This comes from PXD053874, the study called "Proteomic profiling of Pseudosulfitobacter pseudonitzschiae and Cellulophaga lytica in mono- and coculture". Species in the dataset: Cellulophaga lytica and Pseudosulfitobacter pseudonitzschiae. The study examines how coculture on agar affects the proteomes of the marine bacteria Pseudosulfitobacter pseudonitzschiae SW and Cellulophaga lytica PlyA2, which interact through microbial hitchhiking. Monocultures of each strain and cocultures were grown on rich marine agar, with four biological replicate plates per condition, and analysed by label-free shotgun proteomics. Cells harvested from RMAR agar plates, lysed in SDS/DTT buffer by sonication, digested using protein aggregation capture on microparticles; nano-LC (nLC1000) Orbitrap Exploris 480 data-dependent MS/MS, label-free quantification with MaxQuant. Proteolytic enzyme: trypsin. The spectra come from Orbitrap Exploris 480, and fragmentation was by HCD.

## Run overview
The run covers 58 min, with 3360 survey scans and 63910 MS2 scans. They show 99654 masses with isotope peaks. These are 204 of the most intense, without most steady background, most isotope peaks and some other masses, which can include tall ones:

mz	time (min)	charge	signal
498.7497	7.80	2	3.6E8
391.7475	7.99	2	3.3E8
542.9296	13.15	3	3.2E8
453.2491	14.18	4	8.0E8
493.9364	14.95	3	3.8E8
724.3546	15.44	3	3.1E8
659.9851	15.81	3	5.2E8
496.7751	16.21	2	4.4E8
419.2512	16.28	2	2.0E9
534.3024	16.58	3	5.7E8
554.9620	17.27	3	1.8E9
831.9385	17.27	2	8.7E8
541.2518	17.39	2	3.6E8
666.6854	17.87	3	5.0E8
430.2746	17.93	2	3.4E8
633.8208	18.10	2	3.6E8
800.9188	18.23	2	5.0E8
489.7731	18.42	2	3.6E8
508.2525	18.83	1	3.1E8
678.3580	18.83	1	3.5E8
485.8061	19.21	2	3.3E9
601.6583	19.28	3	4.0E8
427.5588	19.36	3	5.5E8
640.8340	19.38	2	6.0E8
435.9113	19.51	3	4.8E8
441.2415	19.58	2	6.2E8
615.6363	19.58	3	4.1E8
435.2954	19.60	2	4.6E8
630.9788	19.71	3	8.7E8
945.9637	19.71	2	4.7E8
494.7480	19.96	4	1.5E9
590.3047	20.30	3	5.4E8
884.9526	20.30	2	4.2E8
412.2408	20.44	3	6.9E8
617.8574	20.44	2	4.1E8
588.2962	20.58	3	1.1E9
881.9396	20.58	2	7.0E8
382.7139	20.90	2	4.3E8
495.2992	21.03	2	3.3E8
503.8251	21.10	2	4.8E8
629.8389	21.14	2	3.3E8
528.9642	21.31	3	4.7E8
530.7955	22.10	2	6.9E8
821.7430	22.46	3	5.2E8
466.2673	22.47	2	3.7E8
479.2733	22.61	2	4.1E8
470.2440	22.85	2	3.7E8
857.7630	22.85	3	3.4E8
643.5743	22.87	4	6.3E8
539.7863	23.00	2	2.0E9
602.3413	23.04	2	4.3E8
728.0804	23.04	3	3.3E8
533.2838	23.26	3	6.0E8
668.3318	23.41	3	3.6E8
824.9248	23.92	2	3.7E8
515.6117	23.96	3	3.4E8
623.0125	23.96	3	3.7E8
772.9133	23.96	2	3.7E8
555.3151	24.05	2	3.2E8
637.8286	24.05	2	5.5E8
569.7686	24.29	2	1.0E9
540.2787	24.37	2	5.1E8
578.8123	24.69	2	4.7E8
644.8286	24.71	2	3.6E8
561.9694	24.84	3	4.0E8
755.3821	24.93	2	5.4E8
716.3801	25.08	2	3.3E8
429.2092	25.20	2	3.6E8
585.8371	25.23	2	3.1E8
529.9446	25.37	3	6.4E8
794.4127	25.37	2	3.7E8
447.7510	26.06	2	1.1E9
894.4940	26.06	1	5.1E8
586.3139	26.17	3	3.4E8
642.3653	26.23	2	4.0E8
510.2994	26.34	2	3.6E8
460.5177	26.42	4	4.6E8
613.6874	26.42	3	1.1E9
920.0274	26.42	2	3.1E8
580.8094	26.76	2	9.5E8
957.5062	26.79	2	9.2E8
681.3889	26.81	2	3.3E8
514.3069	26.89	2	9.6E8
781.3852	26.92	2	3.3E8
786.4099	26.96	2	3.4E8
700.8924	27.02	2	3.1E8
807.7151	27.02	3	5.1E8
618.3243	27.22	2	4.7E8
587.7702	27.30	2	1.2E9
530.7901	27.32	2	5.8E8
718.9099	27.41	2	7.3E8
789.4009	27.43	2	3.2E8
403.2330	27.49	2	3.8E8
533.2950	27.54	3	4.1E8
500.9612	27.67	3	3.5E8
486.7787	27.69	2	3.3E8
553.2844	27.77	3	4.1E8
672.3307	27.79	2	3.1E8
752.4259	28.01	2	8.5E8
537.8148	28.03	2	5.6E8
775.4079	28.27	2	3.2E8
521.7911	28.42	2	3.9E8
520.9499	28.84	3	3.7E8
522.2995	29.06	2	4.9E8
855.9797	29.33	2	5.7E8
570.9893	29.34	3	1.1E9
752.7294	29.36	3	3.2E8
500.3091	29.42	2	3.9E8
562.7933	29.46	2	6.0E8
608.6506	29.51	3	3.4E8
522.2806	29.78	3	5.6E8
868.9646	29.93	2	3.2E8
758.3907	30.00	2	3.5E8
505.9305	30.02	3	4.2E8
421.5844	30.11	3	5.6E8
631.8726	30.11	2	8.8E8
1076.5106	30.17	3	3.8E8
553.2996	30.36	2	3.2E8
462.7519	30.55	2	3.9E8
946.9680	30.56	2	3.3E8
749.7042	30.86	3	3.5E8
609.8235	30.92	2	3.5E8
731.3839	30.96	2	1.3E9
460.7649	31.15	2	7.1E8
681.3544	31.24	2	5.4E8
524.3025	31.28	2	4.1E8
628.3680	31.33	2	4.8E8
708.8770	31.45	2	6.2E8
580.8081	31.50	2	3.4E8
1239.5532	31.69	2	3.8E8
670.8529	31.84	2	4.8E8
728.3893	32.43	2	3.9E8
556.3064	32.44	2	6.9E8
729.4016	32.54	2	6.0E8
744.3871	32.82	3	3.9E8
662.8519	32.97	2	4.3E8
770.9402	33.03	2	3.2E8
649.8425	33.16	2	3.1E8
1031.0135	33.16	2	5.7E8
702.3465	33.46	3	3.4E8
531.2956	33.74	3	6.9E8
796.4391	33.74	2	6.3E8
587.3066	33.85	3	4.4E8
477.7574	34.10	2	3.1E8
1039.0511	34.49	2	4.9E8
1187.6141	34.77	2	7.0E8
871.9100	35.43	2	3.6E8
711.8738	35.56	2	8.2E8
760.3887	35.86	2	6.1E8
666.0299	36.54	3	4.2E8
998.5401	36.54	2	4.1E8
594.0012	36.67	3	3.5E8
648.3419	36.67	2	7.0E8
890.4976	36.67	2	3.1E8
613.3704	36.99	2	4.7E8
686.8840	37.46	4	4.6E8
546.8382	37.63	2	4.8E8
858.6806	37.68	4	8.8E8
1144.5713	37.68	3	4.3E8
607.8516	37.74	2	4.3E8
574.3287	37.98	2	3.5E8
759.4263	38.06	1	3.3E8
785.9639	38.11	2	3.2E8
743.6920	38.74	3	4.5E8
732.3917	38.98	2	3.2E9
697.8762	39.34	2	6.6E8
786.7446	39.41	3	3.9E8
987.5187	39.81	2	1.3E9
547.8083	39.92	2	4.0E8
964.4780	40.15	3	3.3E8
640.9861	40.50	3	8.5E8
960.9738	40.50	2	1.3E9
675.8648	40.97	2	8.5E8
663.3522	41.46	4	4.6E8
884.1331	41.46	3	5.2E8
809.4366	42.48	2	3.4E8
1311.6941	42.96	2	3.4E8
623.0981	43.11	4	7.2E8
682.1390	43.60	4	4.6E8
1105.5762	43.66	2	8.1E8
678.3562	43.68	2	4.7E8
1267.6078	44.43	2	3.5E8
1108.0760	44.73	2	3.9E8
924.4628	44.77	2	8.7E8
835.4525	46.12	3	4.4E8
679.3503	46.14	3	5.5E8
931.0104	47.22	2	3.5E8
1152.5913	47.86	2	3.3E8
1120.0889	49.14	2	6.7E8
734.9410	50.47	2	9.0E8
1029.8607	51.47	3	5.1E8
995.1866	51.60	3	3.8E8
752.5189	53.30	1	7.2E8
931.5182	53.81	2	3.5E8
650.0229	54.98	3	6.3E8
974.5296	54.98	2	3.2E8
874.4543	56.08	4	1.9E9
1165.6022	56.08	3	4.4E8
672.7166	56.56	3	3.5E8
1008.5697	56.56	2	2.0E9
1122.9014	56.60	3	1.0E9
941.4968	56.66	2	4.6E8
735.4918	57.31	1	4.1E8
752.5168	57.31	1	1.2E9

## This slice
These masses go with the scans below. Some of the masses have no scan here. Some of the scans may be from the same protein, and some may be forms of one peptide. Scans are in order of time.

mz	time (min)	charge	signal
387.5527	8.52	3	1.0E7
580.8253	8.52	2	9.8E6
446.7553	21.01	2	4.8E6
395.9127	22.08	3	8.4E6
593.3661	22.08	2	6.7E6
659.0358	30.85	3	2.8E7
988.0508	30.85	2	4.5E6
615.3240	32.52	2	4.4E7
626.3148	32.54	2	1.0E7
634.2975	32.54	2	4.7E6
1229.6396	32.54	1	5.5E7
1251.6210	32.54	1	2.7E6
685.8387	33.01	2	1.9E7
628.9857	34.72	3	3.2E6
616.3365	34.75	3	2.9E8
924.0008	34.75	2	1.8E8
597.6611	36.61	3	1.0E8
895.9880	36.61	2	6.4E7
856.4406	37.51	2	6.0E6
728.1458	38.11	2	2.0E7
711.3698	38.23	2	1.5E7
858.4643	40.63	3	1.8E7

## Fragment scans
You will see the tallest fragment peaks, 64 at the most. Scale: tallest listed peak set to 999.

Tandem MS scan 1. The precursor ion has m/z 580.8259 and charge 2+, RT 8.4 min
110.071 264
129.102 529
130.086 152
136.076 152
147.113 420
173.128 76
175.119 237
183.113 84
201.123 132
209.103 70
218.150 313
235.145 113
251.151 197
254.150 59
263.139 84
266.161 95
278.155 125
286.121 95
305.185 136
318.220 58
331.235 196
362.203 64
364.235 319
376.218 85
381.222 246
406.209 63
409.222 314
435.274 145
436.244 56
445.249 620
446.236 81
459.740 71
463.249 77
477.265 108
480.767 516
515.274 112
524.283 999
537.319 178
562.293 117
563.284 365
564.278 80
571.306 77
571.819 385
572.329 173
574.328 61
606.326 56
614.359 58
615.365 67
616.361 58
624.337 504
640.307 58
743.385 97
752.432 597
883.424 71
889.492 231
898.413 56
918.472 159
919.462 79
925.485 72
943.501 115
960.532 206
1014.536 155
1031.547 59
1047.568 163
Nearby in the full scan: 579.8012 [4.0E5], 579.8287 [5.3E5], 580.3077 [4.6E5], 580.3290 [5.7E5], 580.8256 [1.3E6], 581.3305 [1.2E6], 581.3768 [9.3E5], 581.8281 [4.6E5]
Fragment assignments: 147.11 y1, 218.15 y2, 305.19 y3, 376.22 y4, 477.27 y5, 624.34 y6, 752.43 y7, 889.49 y8, 445.25 y8^2+, 960.53 y9, 480.77 y9^2+, 1047.57 y10, 524.28 y10^2+, 201.12 b2, 409.22 b4, 537.32 b5, 943.50 b9, 1014.54 b10, 129.10 y1-H2O, 130.09 y1-NH3, 606.33 y6-H2O, 436.24 y8-H2O^2+, 515.27 y10-H2O^2+, 183.11 b2-H2O, 254.15 b3-H2O, 925.49 b9-H2O, 463.25 b9-H2O^2+, 173.13 a2, 381.22 a4, 571.82 parent-H2O^2+, 209.10 AH internal, 266.16 HK internal, 110.07 imm. H
Rank 1: ISAHKFTASAK [0.99]
Source protein: Large ribosomal subunit protein uL15 (rplO, F0RF11)

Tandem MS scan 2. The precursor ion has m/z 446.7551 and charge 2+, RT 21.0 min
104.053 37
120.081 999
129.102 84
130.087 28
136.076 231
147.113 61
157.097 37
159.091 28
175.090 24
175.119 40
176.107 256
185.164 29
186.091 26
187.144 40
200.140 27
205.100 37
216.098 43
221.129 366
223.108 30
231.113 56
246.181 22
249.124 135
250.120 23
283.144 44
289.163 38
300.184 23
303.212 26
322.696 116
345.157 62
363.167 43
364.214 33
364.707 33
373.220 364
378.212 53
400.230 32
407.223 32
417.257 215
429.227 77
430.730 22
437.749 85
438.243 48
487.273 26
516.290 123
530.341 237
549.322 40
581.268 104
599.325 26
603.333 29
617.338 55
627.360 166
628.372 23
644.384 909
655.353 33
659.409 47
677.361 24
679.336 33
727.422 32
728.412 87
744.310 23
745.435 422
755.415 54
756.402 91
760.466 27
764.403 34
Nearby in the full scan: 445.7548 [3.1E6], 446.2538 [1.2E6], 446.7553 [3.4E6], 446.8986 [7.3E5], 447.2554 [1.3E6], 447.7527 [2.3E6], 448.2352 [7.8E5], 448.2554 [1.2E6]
Fragment assignments: 147.11 y1, 303.21 y2, 417.26 y3, 530.34 y4, 644.38 y5, 322.70 y5^2+, 745.44 y6, 373.22 y6^2+, 249.12 b2, 363.17 b3, 129.10 y1-H2O, 130.09 y1-NH3, 400.23 y3-NH3, 627.36 y5-NH3, 727.42 y6-H2O, 728.41 y6-NH3, 364.21 y6-H2O^2+, 364.71 y6-NH3^2+, 231.11 b2-H2O, 345.16 b3-H2O, 221.13 a2, 437.75 parent-H2O^2+, 438.24 parent-NH3^2+, 216.10 TN internal, 120.08 imm. F
Rank 1: FTNINRK [0.99]
Source protein: Large ribosomal subunit protein uL15 (rplO, F0RF11)

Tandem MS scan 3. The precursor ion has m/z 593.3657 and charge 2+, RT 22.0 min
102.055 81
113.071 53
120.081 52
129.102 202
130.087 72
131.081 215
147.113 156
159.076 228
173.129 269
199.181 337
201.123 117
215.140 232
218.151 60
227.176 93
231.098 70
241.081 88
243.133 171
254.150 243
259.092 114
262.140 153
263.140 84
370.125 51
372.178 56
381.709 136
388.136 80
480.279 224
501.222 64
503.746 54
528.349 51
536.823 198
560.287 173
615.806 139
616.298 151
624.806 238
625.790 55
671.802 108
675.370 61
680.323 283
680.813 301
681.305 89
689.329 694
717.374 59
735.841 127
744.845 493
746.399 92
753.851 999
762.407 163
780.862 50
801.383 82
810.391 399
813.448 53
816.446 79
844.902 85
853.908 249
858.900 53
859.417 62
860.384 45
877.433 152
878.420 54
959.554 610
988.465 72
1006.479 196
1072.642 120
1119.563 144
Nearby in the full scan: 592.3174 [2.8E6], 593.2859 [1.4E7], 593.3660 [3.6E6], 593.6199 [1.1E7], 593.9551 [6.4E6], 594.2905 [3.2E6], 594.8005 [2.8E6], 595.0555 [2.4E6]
Fragment assignments: 147.11 y1, 959.55 y10, 480.28 y10^2+, 1072.64 y11, 536.82 y11^2+, 227.18 b2, 129.10 y1-H2O, 130.09 y1-NH3, 528.35 y5-H2O, 199.18 a2, 102.06 imm. E
Rank 1: ILGGGELKASLK [0.90]
Source protein: Large ribosomal subunit protein uL15 (rplO, F0RF11)
Likely also present: ASLEEELEDSRKEDK/3 at m/z 593.29, with 159.08 b2, 262.14 y2, 762.41 y6, 877.43 y7, 1006.48 y8, 1119.56 y9

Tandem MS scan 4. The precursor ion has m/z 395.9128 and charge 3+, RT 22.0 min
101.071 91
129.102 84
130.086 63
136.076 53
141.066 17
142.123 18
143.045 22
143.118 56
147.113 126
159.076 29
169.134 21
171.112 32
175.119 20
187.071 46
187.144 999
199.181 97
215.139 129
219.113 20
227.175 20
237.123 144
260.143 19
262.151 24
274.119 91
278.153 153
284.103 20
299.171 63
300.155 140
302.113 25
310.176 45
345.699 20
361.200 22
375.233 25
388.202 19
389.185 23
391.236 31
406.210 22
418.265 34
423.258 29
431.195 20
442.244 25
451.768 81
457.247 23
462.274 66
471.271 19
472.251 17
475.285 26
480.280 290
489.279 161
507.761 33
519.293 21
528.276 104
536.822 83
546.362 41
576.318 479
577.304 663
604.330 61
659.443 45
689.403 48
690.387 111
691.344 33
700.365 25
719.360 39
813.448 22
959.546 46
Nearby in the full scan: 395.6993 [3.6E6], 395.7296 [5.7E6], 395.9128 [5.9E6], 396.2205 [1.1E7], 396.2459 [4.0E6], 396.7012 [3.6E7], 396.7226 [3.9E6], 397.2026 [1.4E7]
The same neutral mass as scan 3, at another charge and at about the same time. The peaks in common include that scan's b2, y1, y10, y10^2+ and y11^2+.
Fragment assignments: 147.11 y1, 418.27 y4, 546.36 y5, 659.44 y6, 423.26 y8^2+, 451.77 y9^2+, 959.55 y10, 480.28 y10^2+, 536.82 y11^2+, 227.18 b2, 129.10 y1-H2O, 130.09 y1-NH3, 471.27 y10-H2O^2+, 199.18 a2
Rank 1: ILGGGELKASLK [0.99]
Source protein: Large ribosomal subunit protein uL15 (rplO, F0RF11)
Likely also present: TLGLQMK/2 at m/z 395.73, with 215.14 b2, 278.15 y2, 406.21 y3, 519.29 y4, 576.32 y5, 689.40 y6

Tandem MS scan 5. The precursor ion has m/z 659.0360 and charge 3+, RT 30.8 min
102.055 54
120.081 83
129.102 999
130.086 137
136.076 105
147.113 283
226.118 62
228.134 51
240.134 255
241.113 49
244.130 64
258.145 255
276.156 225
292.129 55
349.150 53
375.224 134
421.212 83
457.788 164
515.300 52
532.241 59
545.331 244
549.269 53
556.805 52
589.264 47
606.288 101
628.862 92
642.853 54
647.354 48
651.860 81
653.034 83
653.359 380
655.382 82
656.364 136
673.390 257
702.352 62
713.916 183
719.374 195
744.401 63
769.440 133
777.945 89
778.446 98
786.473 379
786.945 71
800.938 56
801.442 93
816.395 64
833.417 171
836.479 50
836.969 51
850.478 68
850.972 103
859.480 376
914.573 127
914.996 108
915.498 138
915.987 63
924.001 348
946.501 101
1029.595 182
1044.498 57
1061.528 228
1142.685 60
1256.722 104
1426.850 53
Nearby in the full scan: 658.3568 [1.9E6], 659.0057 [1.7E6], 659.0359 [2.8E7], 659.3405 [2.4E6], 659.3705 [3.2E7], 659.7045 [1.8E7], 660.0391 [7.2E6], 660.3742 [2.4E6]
Fragment assignments: 147.11 y1, 276.16 y2, 375.22 y3, 545.33 y5, 673.39 y6, 786.47 y7, 914.57 y8, 457.79 y8^2+, 1029.60 y9, 515.30 y9^2+, 1142.69 y10, 1256.72 y11, 628.86 y11^2+, 713.92 y13^2+, 777.95 y14^2+, 859.48 y15^2+, 924.00 y16^2+, 258.15 b2, 421.21 b3, 549.27 b4, 606.29 b5, 719.37 b6, 833.42 b7, 946.50 b8, 1061.53 b9, 651.86 b11^2+, 744.40 b13^2+, 800.94 b14^2+, 850.48 b15^2+, 915.00 b16^2+, 129.10 y1-H2O, 130.09 y1-NH3, 655.38 y6-H2O, 656.36 y6-NH3, 769.44 y7-NH3, 850.97 y15-NH3^2+, 240.13 b2-H2O, 532.24 b4-NH3, 589.26 b5-NH3, 702.35 b6-NH3, 816.40 b7-NH3, 1044.50 b9-NH3, 642.85 b11-H2O^2+, 653.03 parent-H2O^3+, 653.36 parent-NH3^3+, 228.13 IN internal, 244.13 DK internal, 292.13 YQ internal, 349.15 YQG internal, 102.06 imm. E, 136.08 imm. Y, 778.45 y14^2+ isotope, 801.44 b14^2+ isotope, 915.50 b16^2+ isotope
Rank 1: KEYQGINLDKLQGLVEK [0.99]
Source protein: Large ribosomal subunit protein uL15 (rplO, F0RF11)

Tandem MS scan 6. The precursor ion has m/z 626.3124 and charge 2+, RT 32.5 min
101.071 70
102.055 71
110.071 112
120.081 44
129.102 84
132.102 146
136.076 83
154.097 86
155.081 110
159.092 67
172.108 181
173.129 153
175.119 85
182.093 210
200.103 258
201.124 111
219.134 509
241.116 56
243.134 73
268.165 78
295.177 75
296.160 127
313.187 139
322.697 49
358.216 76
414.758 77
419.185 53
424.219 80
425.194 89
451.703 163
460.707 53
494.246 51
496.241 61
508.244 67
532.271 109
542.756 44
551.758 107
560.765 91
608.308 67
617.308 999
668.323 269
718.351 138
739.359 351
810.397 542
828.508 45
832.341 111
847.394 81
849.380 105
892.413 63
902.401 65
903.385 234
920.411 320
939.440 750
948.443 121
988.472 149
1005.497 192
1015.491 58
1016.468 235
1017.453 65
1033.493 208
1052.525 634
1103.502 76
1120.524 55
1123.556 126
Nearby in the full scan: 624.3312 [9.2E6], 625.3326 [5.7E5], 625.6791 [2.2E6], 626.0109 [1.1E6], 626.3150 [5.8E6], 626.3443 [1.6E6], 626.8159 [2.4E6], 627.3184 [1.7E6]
Fragment assignments: 132.10 y1, 219.13 y2, 668.32 y7, 739.36 y8, 810.40 y9, 939.44 y10, 1052.53 y11, 1123.56 y12, 200.10 b2, 313.19 b3, 849.38 b9, 920.41 b10, 1033.49 b11, 1120.52 b12, 201.12 y2-H2O, 182.09 b2-H2O, 295.18 b3-H2O, 296.16 b3-NH3, 424.22 b4-H2O, 496.24 b5-NH3, 832.34 b9-NH3, 902.40 b10-H2O, 903.39 b10-NH3, 1015.49 b11-H2O, 1016.47 b11-NH3, 1103.50 b12-NH3, 101.07 a1, 172.11 a2, 892.41 a10, 1005.50 a11, 617.31 parent-H2O^2+, 243.13 IE internal, 102.06 imm. E
Rank 1: QAIEAAGGEAISL with a sodium ion in place of a proton (+21.982 Da); the site is not settled [0.90]
Source protein: Large ribosomal subunit protein uL15 (rplO, F0RF11)

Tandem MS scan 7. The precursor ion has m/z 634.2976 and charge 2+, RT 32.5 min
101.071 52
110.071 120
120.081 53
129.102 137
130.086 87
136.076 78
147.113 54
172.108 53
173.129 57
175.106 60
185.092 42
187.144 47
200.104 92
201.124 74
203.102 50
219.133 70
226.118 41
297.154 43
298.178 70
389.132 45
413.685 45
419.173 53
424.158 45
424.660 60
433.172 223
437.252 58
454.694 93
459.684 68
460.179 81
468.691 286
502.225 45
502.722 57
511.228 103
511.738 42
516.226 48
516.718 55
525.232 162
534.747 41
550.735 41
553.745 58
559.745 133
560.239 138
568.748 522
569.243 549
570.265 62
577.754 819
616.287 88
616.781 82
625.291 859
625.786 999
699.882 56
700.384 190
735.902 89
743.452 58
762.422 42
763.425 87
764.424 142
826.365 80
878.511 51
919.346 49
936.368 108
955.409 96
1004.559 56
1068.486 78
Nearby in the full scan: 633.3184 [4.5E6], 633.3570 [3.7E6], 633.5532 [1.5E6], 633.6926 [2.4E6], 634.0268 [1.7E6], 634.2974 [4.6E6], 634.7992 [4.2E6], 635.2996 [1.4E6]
Fragment assignments: 219.13 y2, 826.37 y9, 955.41 y10, 1068.49 y11, 200.10 b2, 936.37 b10, 201.12 y2-H2O, 919.35 b10-NH3, 101.07 a1, 172.11 a2, 625.29 parent-H2O^2+, 625.79 parent-NH3^2+
Rank 1: QAIEAAGGEAISL with a calcium ion in place of two protons (+37.947 Da) (unlocalised) [0.40]
Source protein: Large ribosomal subunit protein uL15 (rplO, F0RF11), if the peptide is right

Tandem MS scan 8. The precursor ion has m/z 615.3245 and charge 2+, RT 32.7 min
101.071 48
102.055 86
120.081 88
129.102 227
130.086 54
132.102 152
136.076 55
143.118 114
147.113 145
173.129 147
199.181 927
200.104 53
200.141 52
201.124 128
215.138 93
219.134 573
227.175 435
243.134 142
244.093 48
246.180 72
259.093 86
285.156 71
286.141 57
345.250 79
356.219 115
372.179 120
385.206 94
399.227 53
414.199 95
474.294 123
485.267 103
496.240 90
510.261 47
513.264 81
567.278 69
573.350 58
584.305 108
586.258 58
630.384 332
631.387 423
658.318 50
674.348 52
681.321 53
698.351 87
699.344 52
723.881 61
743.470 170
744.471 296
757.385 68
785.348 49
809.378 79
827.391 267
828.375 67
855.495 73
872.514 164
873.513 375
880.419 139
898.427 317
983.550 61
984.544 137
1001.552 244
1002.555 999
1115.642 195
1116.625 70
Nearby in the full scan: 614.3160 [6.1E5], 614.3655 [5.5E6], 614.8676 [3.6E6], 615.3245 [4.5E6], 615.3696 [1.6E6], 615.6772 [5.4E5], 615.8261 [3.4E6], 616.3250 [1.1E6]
Relative to scan 6, this peptide measures about 21.98 Da lighter. Recurring here: that scan's b2, y1 and y2. Shifted by that mass: that scan's b9 to 827.39, b10 to 898.43.
Fragment assignments: 132.10 y1, 219.13 y2, 200.10 b2, 513.26 b5, 584.31 b6, 698.35 b8, 827.39 b9, 898.43 b10, 201.12 y2-H2O, 496.24 b5-NH3, 567.28 b6-NH3, 681.32 b8-NH3, 809.38 b9-H2O, 880.42 b10-H2O, 101.07 a1, 244.09 GGE internal, 385.21 AIEA internal, 102.06 imm. E
Rank 1: QAIEAAGGEAISL [0.99]
Source protein: Large ribosomal subunit protein uL15 (rplO, F0RF11)
Likely also present: LLEELGVEVVK/2 at m/z 614.37, with 147.11 y1, 227.18 b2, 246.18 y2, 345.25 y3, 356.22 b3, 474.29 y4, 630.38 y6, 743.47 y7, 872.51 y8, 1001.55 y9

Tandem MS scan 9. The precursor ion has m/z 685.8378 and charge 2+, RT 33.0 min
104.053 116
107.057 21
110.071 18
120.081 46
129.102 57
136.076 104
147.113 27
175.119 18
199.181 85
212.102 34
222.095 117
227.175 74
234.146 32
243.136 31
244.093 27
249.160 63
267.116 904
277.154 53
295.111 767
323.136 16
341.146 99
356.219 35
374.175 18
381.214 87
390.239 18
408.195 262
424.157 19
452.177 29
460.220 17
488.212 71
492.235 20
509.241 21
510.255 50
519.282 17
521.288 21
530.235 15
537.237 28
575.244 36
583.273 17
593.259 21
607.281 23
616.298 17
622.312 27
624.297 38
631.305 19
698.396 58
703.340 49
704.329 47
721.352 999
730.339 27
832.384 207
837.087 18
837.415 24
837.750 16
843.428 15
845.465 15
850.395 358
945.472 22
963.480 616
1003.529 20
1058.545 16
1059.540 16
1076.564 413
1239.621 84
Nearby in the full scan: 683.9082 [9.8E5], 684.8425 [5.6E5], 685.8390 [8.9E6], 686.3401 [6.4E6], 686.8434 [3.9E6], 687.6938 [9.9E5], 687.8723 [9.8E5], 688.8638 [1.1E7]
Fragment assignments: 147.11 y1, 234.15 y2, 381.21 y3, 510.26 y4, 624.30 y5, 721.35 y6, 850.40 y7, 963.48 y8, 1076.56 y9, 1239.62 y10, 295.11 b2, 408.20 b3, 129.10 y1-H2O, 703.34 y6-H2O, 704.33 y6-NH3, 832.38 y7-H2O, 945.47 y8-H2O, 1058.55 y9-H2O, 1059.54 y9-NH3, 267.12 a2, 199.18 IL-CO internal, 212.10 PN internal, 227.18 IL internal, 243.14 LE internal, 244.09 NE internal, 249.16 YI-CO internal, 277.15 YI internal, 323.14 EPN-H2O internal, 341.15 EPN internal, 356.22 ILE internal, 390.24 YIL internal, 488.21 PNEF internal, 519.28 YILE internal, 575.24 PNEFS internal, 104.05 imm. M, 120.08 imm. F, 136.08 imm. Y
Rank 1: MYILEPNEFSK [0.99]
Source protein: Transaldolase (Celly_2666, F0R9Y8)

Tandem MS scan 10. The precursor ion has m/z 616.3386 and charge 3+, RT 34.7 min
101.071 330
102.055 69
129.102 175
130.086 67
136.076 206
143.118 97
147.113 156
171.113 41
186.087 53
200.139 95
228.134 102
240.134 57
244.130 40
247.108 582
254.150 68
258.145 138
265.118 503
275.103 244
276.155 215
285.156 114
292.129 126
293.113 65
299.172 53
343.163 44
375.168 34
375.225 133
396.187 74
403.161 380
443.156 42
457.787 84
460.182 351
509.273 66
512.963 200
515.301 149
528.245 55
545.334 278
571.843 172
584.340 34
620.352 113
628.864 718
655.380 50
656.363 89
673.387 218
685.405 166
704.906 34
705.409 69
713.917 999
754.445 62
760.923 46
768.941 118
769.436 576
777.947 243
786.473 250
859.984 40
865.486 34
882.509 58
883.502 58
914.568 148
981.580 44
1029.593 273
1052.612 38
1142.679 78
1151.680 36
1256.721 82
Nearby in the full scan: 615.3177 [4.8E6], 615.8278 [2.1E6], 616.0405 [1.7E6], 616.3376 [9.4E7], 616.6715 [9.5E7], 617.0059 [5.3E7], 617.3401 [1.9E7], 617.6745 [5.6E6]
Relative to scan 5, the neutral mass is about 128.09 Da lighter. The peaks in common include scan 5's y8^2+, y9, y9^2+, y10, y11, y11^2+, y13^2+ and y14^2+. Shifted by that mass: scan 5's b3 to 293.11 (b2 here).
Fragment assignments: 147.11 y1, 276.16 y2, 375.23 y3, 545.33 y5, 673.39 y6, 786.47 y7, 914.57 y8, 457.79 y8^2+, 1029.59 y9, 515.30 y9^2+, 1142.68 y10, 571.84 y10^2+, 1256.72 y11, 628.86 y11^2+, 685.41 y12^2+, 713.92 y13^2+, 777.95 y14^2+, 293.11 b2, 129.10 y1-H2O, 130.09 y1-NH3, 258.15 y2-H2O, 655.38 y6-H2O, 656.36 y6-NH3, 620.35 y11-NH3^2+, 704.91 y13-H2O^2+, 705.41 y13-NH3^2+, 768.94 y14-H2O^2+, 275.10 b2-H2O, 403.16 b3-H2O, 460.18 b4-H2O, 102.06 a1, 265.12 a2, 143.12 GI-CO internal, 171.11 GI internal, 186.09 QG internal, 200.14 IN-CO internal, 228.13 IN internal, 244.13 DK internal, 285.16 GIN internal, 292.13 YQ internal, 299.17 QGI internal, 343.16 NLD internal, 101.07 imm. Q, 136.08 imm. Y
Rank 1: EYQGINLDKLQGLVEK [0.99]
Source protein: Large ribosomal subunit protein uL15 (rplO, F0RF11)

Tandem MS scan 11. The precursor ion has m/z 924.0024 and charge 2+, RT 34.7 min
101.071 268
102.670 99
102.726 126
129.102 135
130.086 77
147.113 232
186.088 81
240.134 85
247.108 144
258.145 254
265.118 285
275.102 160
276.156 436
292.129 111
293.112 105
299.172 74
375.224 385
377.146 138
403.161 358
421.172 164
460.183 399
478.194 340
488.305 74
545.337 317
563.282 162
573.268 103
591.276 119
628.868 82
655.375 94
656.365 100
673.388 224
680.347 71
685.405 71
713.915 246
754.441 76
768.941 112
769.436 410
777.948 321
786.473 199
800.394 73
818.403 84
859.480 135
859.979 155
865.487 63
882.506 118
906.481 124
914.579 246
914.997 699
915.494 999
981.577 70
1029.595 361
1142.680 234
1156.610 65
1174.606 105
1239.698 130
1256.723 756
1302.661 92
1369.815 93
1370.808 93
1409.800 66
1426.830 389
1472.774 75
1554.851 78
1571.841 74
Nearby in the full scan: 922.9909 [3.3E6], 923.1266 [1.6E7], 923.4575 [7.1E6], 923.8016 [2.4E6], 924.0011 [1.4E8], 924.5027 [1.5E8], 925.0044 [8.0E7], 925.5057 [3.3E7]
The same neutral mass as scan 10, at another charge and at about the same time. Shared peaks include that scan's y8, y9, y10, y11, y11^2+, y12^2+, y13^2+ and y14^2+.
Fragment assignments: 147.11 y1, 276.16 y2, 375.22 y3, 488.31 y4, 545.34 y5, 673.39 y6, 786.47 y7, 914.58 y8, 1029.60 y9, 1142.68 y10, 1256.72 y11, 628.87 y11^2+, 1369.82 y12, 685.41 y12^2+, 1426.83 y13, 713.92 y13^2+, 777.95 y14^2+, 859.48 y15^2+, 293.11 b2, 421.17 b3, 478.19 b4, 591.28 b5, 818.40 b7, 1174.61 b10, 1302.66 b11, 680.35 b12^2+, 1472.77 b13, 1571.84 b14, 129.10 y1-H2O, 130.09 y1-NH3, 258.15 y2-H2O, 655.38 y6-H2O, 656.37 y6-NH3, 769.44 y7-NH3, 1239.70 y11-NH3, 1409.80 y13-NH3, 768.94 y14-H2O^2+, 275.10 b2-H2O, 403.16 b3-H2O, 460.18 b4-H2O, 573.27 b5-H2O, 800.39 b7-H2O, 1156.61 b10-H2O, 265.12 a2, 563.28 a5, 915.00 parent-H2O^2+, 915.49 parent-NH3^2+, 186.09 QG internal, 292.13 YQ internal, 299.17 QGI internal, 101.07 imm. Q, 859.98 y15^2+ isotope, 1370.81 y12 isotope
Rank 1: EYQGINLDKLQGLVEK [0.99]
Source protein: Large ribosomal subunit protein uL15 (rplO, F0RF11)

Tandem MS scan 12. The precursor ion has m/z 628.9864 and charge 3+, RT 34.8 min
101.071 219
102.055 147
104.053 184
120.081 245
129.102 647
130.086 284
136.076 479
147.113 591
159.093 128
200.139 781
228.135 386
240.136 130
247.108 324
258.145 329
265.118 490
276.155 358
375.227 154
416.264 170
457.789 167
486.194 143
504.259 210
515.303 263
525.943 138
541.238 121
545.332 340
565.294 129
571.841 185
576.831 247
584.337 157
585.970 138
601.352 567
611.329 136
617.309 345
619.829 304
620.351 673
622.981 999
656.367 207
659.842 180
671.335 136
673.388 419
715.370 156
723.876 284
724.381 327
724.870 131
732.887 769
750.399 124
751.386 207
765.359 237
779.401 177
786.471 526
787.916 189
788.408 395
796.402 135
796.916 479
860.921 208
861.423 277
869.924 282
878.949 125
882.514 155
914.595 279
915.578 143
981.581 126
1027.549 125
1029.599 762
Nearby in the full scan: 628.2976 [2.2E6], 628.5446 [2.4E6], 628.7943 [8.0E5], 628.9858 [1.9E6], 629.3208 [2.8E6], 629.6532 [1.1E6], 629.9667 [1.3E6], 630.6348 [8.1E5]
Fragment assignments: none made
Rank 1: no reliable match

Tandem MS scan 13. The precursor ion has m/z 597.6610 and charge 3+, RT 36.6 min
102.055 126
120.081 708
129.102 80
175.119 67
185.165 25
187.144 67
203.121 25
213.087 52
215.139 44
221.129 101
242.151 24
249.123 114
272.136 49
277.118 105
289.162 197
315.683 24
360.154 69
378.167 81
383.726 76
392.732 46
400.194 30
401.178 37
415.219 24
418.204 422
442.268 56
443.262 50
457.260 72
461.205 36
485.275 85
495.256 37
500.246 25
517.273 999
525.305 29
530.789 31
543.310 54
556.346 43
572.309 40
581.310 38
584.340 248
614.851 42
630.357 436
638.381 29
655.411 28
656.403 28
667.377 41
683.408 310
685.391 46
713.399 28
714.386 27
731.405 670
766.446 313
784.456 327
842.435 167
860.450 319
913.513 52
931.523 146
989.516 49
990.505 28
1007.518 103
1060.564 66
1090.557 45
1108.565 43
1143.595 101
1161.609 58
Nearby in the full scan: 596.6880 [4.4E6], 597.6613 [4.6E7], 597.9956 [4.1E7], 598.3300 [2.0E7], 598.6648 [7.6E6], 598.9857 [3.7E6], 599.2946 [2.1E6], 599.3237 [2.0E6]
Fragment assignments: 175.12 y1, 289.16 y2, 418.20 y3, 517.27 y4, 630.36 y5, 315.68 y5^2+, 731.41 y6, 860.45 y7, 1007.52 y8, 1108.57 y9, 242.15 b3, 485.28 b5, 584.34 b6, 683.41 b7, 784.46 b8, 392.73 b8^2+, 931.52 b9, 1060.56 b10, 530.79 b10^2+, 1161.61 b11, 581.31 b11^2+, 272.14 y2-NH3, 400.19 y3-H2O, 401.18 y3-NH3, 500.25 y4-NH3, 713.40 y6-H2O, 714.39 y6-NH3, 842.44 y7-H2O, 989.52 y8-H2O, 495.26 y8-H2O^2+, 1090.56 y9-H2O, 766.45 b8-H2O, 383.73 b8-H2O^2+, 913.51 b9-H2O, 457.26 b9-H2O^2+, 1143.60 b11-H2O, 572.31 b11-H2O^2+, 556.35 a6, 655.41 a7, 187.14 TL-CO internal, 215.14 TL internal, 221.13 TF-CO internal, 249.12 TF internal, 277.12 FE internal, 360.15 TFE-H2O internal, 378.17 TFE internal, 415.22 DVVT internal, 442.27 KDVV internal, 102.06 imm. E, 120.08 imm. F
Rank 1: GAIKDVVTFETLVENR [0.99]
Source protein: Large ribosomal subunit protein uL15 (rplO, F0RF11)

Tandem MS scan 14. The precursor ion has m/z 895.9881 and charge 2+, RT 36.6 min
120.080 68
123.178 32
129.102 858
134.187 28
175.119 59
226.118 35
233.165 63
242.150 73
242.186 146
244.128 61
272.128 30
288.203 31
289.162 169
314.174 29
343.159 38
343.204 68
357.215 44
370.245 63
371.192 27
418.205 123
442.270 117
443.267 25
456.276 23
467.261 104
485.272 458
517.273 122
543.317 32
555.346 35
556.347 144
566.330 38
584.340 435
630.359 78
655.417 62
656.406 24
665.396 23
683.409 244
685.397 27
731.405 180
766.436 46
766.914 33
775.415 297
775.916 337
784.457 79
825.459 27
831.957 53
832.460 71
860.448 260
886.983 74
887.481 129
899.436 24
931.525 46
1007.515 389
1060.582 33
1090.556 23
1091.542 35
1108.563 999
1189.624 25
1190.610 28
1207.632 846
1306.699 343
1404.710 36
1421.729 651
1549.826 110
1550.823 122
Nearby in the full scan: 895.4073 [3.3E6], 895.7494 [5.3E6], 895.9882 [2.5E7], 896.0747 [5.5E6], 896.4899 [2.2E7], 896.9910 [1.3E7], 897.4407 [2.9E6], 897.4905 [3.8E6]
Same neutral mass as scan 13, in a different charge state and at about the same time. Shared peaks include scan 13's y2, y3, y4, y5, y6, y7, y8 and y9.
Fragment assignments: 175.12 y1, 289.16 y2, 418.21 y3, 517.27 y4, 630.36 y5, 731.41 y6, 860.45 y7, 1007.52 y8, 1108.56 y9, 1207.63 y10, 1306.70 y11, 1421.73 y12, 1549.83 y13, 775.42 y13^2+, 831.96 y14^2+, 242.15 b3, 370.25 b4, 485.27 b5, 584.34 b6, 683.41 b7, 784.46 b8, 931.53 b9, 1090.56 y9-H2O, 1091.54 y9-NH3, 1189.62 y10-H2O, 1190.61 y10-NH3, 1404.71 y12-NH3, 467.26 b5-H2O, 566.33 b6-H2O, 665.40 b7-H2O, 556.35 a6, 655.42 a7, 886.98 parent-H2O^2+, 887.48 parent-NH3^2+, 242.19 IK internal, 244.13 KD internal, 343.16 VEN internal, 357.22 IKD internal, 442.27 KDVV internal, 120.08 imm. F, 775.92 y13^2+ isotope, 832.46 y14^2+ isotope, 1550.82 y13 isotope
Rank 1: GAIKDVVTFETLVENR [0.99]
Source protein: Large ribosomal subunit protein uL15 (rplO, F0RF11)

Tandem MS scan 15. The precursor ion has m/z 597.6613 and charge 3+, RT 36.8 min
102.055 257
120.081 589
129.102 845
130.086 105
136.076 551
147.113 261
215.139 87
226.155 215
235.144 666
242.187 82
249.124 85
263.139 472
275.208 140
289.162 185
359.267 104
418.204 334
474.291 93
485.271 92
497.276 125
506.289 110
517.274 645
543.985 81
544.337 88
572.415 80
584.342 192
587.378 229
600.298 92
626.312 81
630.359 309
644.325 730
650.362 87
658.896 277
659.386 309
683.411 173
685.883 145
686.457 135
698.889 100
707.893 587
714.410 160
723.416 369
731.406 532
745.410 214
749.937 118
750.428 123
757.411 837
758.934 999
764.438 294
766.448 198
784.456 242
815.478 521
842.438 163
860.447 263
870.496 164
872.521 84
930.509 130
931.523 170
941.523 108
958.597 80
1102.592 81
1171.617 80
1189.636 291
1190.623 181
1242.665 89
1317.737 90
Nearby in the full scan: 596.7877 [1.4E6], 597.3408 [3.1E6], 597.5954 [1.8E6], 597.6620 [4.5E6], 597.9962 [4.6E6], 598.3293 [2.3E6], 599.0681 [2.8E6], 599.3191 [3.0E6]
Same neutral mass as scan 14, in a different charge state and at about the same time. The peaks in common include scan 14's b8, b9, y2, y3, y4, y5, y6 and y7.
Fragment assignments: 289.16 y2, 418.20 y3, 517.27 y4, 630.36 y5, 731.41 y6, 860.45 y7, 485.27 b5, 584.34 b6, 683.41 b7, 784.46 b8, 931.52 b9, 842.44 y7-H2O, 766.45 b8-H2O, 102.06 imm. E, 120.08 imm. F
Rank 1: GAIKDVVTFETLVENR [0.99]
Source protein: Large ribosomal subunit protein uL15 (rplO, F0RF11)

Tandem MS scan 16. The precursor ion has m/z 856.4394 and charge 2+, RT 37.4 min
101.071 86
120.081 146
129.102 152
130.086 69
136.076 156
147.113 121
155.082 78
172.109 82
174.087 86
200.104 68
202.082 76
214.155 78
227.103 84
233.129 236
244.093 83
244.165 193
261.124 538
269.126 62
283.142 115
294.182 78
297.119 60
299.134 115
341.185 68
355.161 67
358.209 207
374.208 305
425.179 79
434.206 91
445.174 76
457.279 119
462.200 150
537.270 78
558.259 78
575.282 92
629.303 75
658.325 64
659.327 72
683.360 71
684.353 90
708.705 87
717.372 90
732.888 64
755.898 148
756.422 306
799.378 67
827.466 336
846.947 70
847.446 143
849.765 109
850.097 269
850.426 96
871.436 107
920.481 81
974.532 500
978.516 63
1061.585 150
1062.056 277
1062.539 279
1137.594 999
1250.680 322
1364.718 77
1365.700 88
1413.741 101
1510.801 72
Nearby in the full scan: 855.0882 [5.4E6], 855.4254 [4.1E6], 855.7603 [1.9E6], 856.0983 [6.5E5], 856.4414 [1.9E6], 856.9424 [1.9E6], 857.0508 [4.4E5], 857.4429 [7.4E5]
Fragment assignments: 147.11 y1, 244.17 y2, 358.21 y3, 457.28 y4, 756.42 y7, 827.47 y8, 974.53 y9, 1137.59 y10, 1250.68 y11, 1413.74 y12, 1510.80 y13, 755.90 y13^2+, 202.08 b2, 299.13 b3, 462.20 b4, 575.28 b5, 129.10 y1-H2O, 130.09 y1-NH3, 341.19 y3-NH3, 445.17 b4-NH3, 558.26 b5-NH3, 174.09 a2, 434.21 a4, 233.13 PY-CO internal, 261.12 PY internal, 374.21 PYI internal, 537.27 PYIY internal, 120.08 imm. F, 136.08 imm. Y
Rank 1: NSPYIYFAGEIVNPK [0.99]
Source protein: Transaldolase (Celly_2666, F0R9Y8)

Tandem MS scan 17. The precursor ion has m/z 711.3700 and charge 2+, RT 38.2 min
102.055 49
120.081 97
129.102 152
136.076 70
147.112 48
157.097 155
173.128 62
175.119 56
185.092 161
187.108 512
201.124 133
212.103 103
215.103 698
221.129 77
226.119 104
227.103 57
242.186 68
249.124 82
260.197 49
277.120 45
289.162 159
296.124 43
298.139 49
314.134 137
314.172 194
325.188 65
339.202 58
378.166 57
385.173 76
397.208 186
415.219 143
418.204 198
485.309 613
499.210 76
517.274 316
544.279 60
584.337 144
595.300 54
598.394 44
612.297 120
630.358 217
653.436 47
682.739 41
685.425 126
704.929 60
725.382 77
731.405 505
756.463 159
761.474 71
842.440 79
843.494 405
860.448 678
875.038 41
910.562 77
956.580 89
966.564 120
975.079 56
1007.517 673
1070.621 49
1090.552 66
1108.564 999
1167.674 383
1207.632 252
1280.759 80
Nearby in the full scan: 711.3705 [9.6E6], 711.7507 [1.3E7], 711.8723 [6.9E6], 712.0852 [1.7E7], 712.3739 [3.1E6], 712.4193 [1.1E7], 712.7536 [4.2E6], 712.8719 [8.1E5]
Against scan 13, the neutral mass is about 369.24 Da lighter. Recurring here: scan 13's y2, y3, y4, y5, y6, y7, y8 and y9. Moved by the same mass: that scan's b6 to 215.10 (b2 here), b7 to 314.17 (b3 here), b8 to 415.22 (b4 here).
Fragment assignments: 175.12 y1, 289.16 y2, 418.20 y3, 517.27 y4, 630.36 y5, 731.41 y6, 860.45 y7, 1007.52 y8, 1108.56 y9, 1207.63 y10, 215.10 b2, 314.17 b3, 415.22 b4, 842.44 y7-H2O, 1090.55 y9-H2O, 397.21 b4-H2O, 544.28 b5-H2O, 187.11 a2, 173.13 VT-CO internal, 201.12 VT internal, 221.13 TF-CO internal, 249.12 TF internal, 277.12 FE internal, 378.17 TFE internal, 102.06 imm. E, 120.08 imm. F
Rank 1: DVVTFETLVENR [0.99]
Source protein: Large ribosomal subunit protein uL15 (rplO, F0RF11)
Likely also present: SPEANIIKLPNISASIPQLK/3 at m/z 711.75, with 147.11 y1, 185.09 b2, 260.20 y2, 314.13 b3, 385.17 b4, 485.31 y4, 598.39 y5, 612.30 b6, 685.43 y6, 725.38 b7, 756.46 y7, 843.49 y8, 956.58 y9, 966.56 b9, 1070.62 y10, 1167.67 y11, 1280.76 y12

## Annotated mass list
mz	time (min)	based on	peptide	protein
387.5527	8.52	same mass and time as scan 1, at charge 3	ISAHKFTASAK	rplO
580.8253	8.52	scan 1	ISAHKFTASAK	rplO
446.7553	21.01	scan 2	FTNINRK	rplO
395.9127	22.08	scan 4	ILGGGELKASLK	rplO
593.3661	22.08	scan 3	ILGGGELKASLK	rplO
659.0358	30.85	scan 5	KEYQGINLDKLQGLVEK	rplO
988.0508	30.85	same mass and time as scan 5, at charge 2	KEYQGINLDKLQGLVEK	rplO
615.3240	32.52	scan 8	QAIEAAGGEAISL	rplO
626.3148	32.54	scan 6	QAIEAAGGEAISL with a sodium ion in place of a proton (+21.982 Da); the site is not settled	rplO
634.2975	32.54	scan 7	QAIEAAGGEAISL plus a calcium ion in place of two protons (+37.947 Da), site not determined (only a guess)	rplO, if the peptide is right
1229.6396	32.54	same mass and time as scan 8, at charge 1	QAIEAAGGEAISL	rplO
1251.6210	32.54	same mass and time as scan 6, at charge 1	QAIEAAGGEAISL with a sodium ion in place of a proton (+21.982 Da); the site is not settled	rplO
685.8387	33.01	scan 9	MYILEPNEFSK	Transaldolase (F0R9Y8)
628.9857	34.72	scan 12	not assigned	-
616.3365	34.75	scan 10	EYQGINLDKLQGLVEK	rplO
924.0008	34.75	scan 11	EYQGINLDKLQGLVEK	rplO
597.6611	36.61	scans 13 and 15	GAIKDVVTFETLVENR	rplO
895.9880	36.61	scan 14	GAIKDVVTFETLVENR	rplO
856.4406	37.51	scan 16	NSPYIYFAGEIVNPK	Transaldolase (F0R9Y8)
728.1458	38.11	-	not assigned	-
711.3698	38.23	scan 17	DVVTFETLVENR	rplO
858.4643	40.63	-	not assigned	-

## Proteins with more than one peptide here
- Scans 1, 2, 3, 4, 5, 6, 8, 10, 11, 13, 14, 15 and 17: 8 peptides of Large ribosomal subunit protein uL15 (rplO, F0RF11). These scans cover residues 67-105 and 115-150 of its 150 residues. Scan 7 may belong here too.
- Scans 9 and 16: 2 peptides of Transaldolase (Celly_2666, F0R9Y8). These scans cover residues 22-36 and 135-145 of its 464 residues.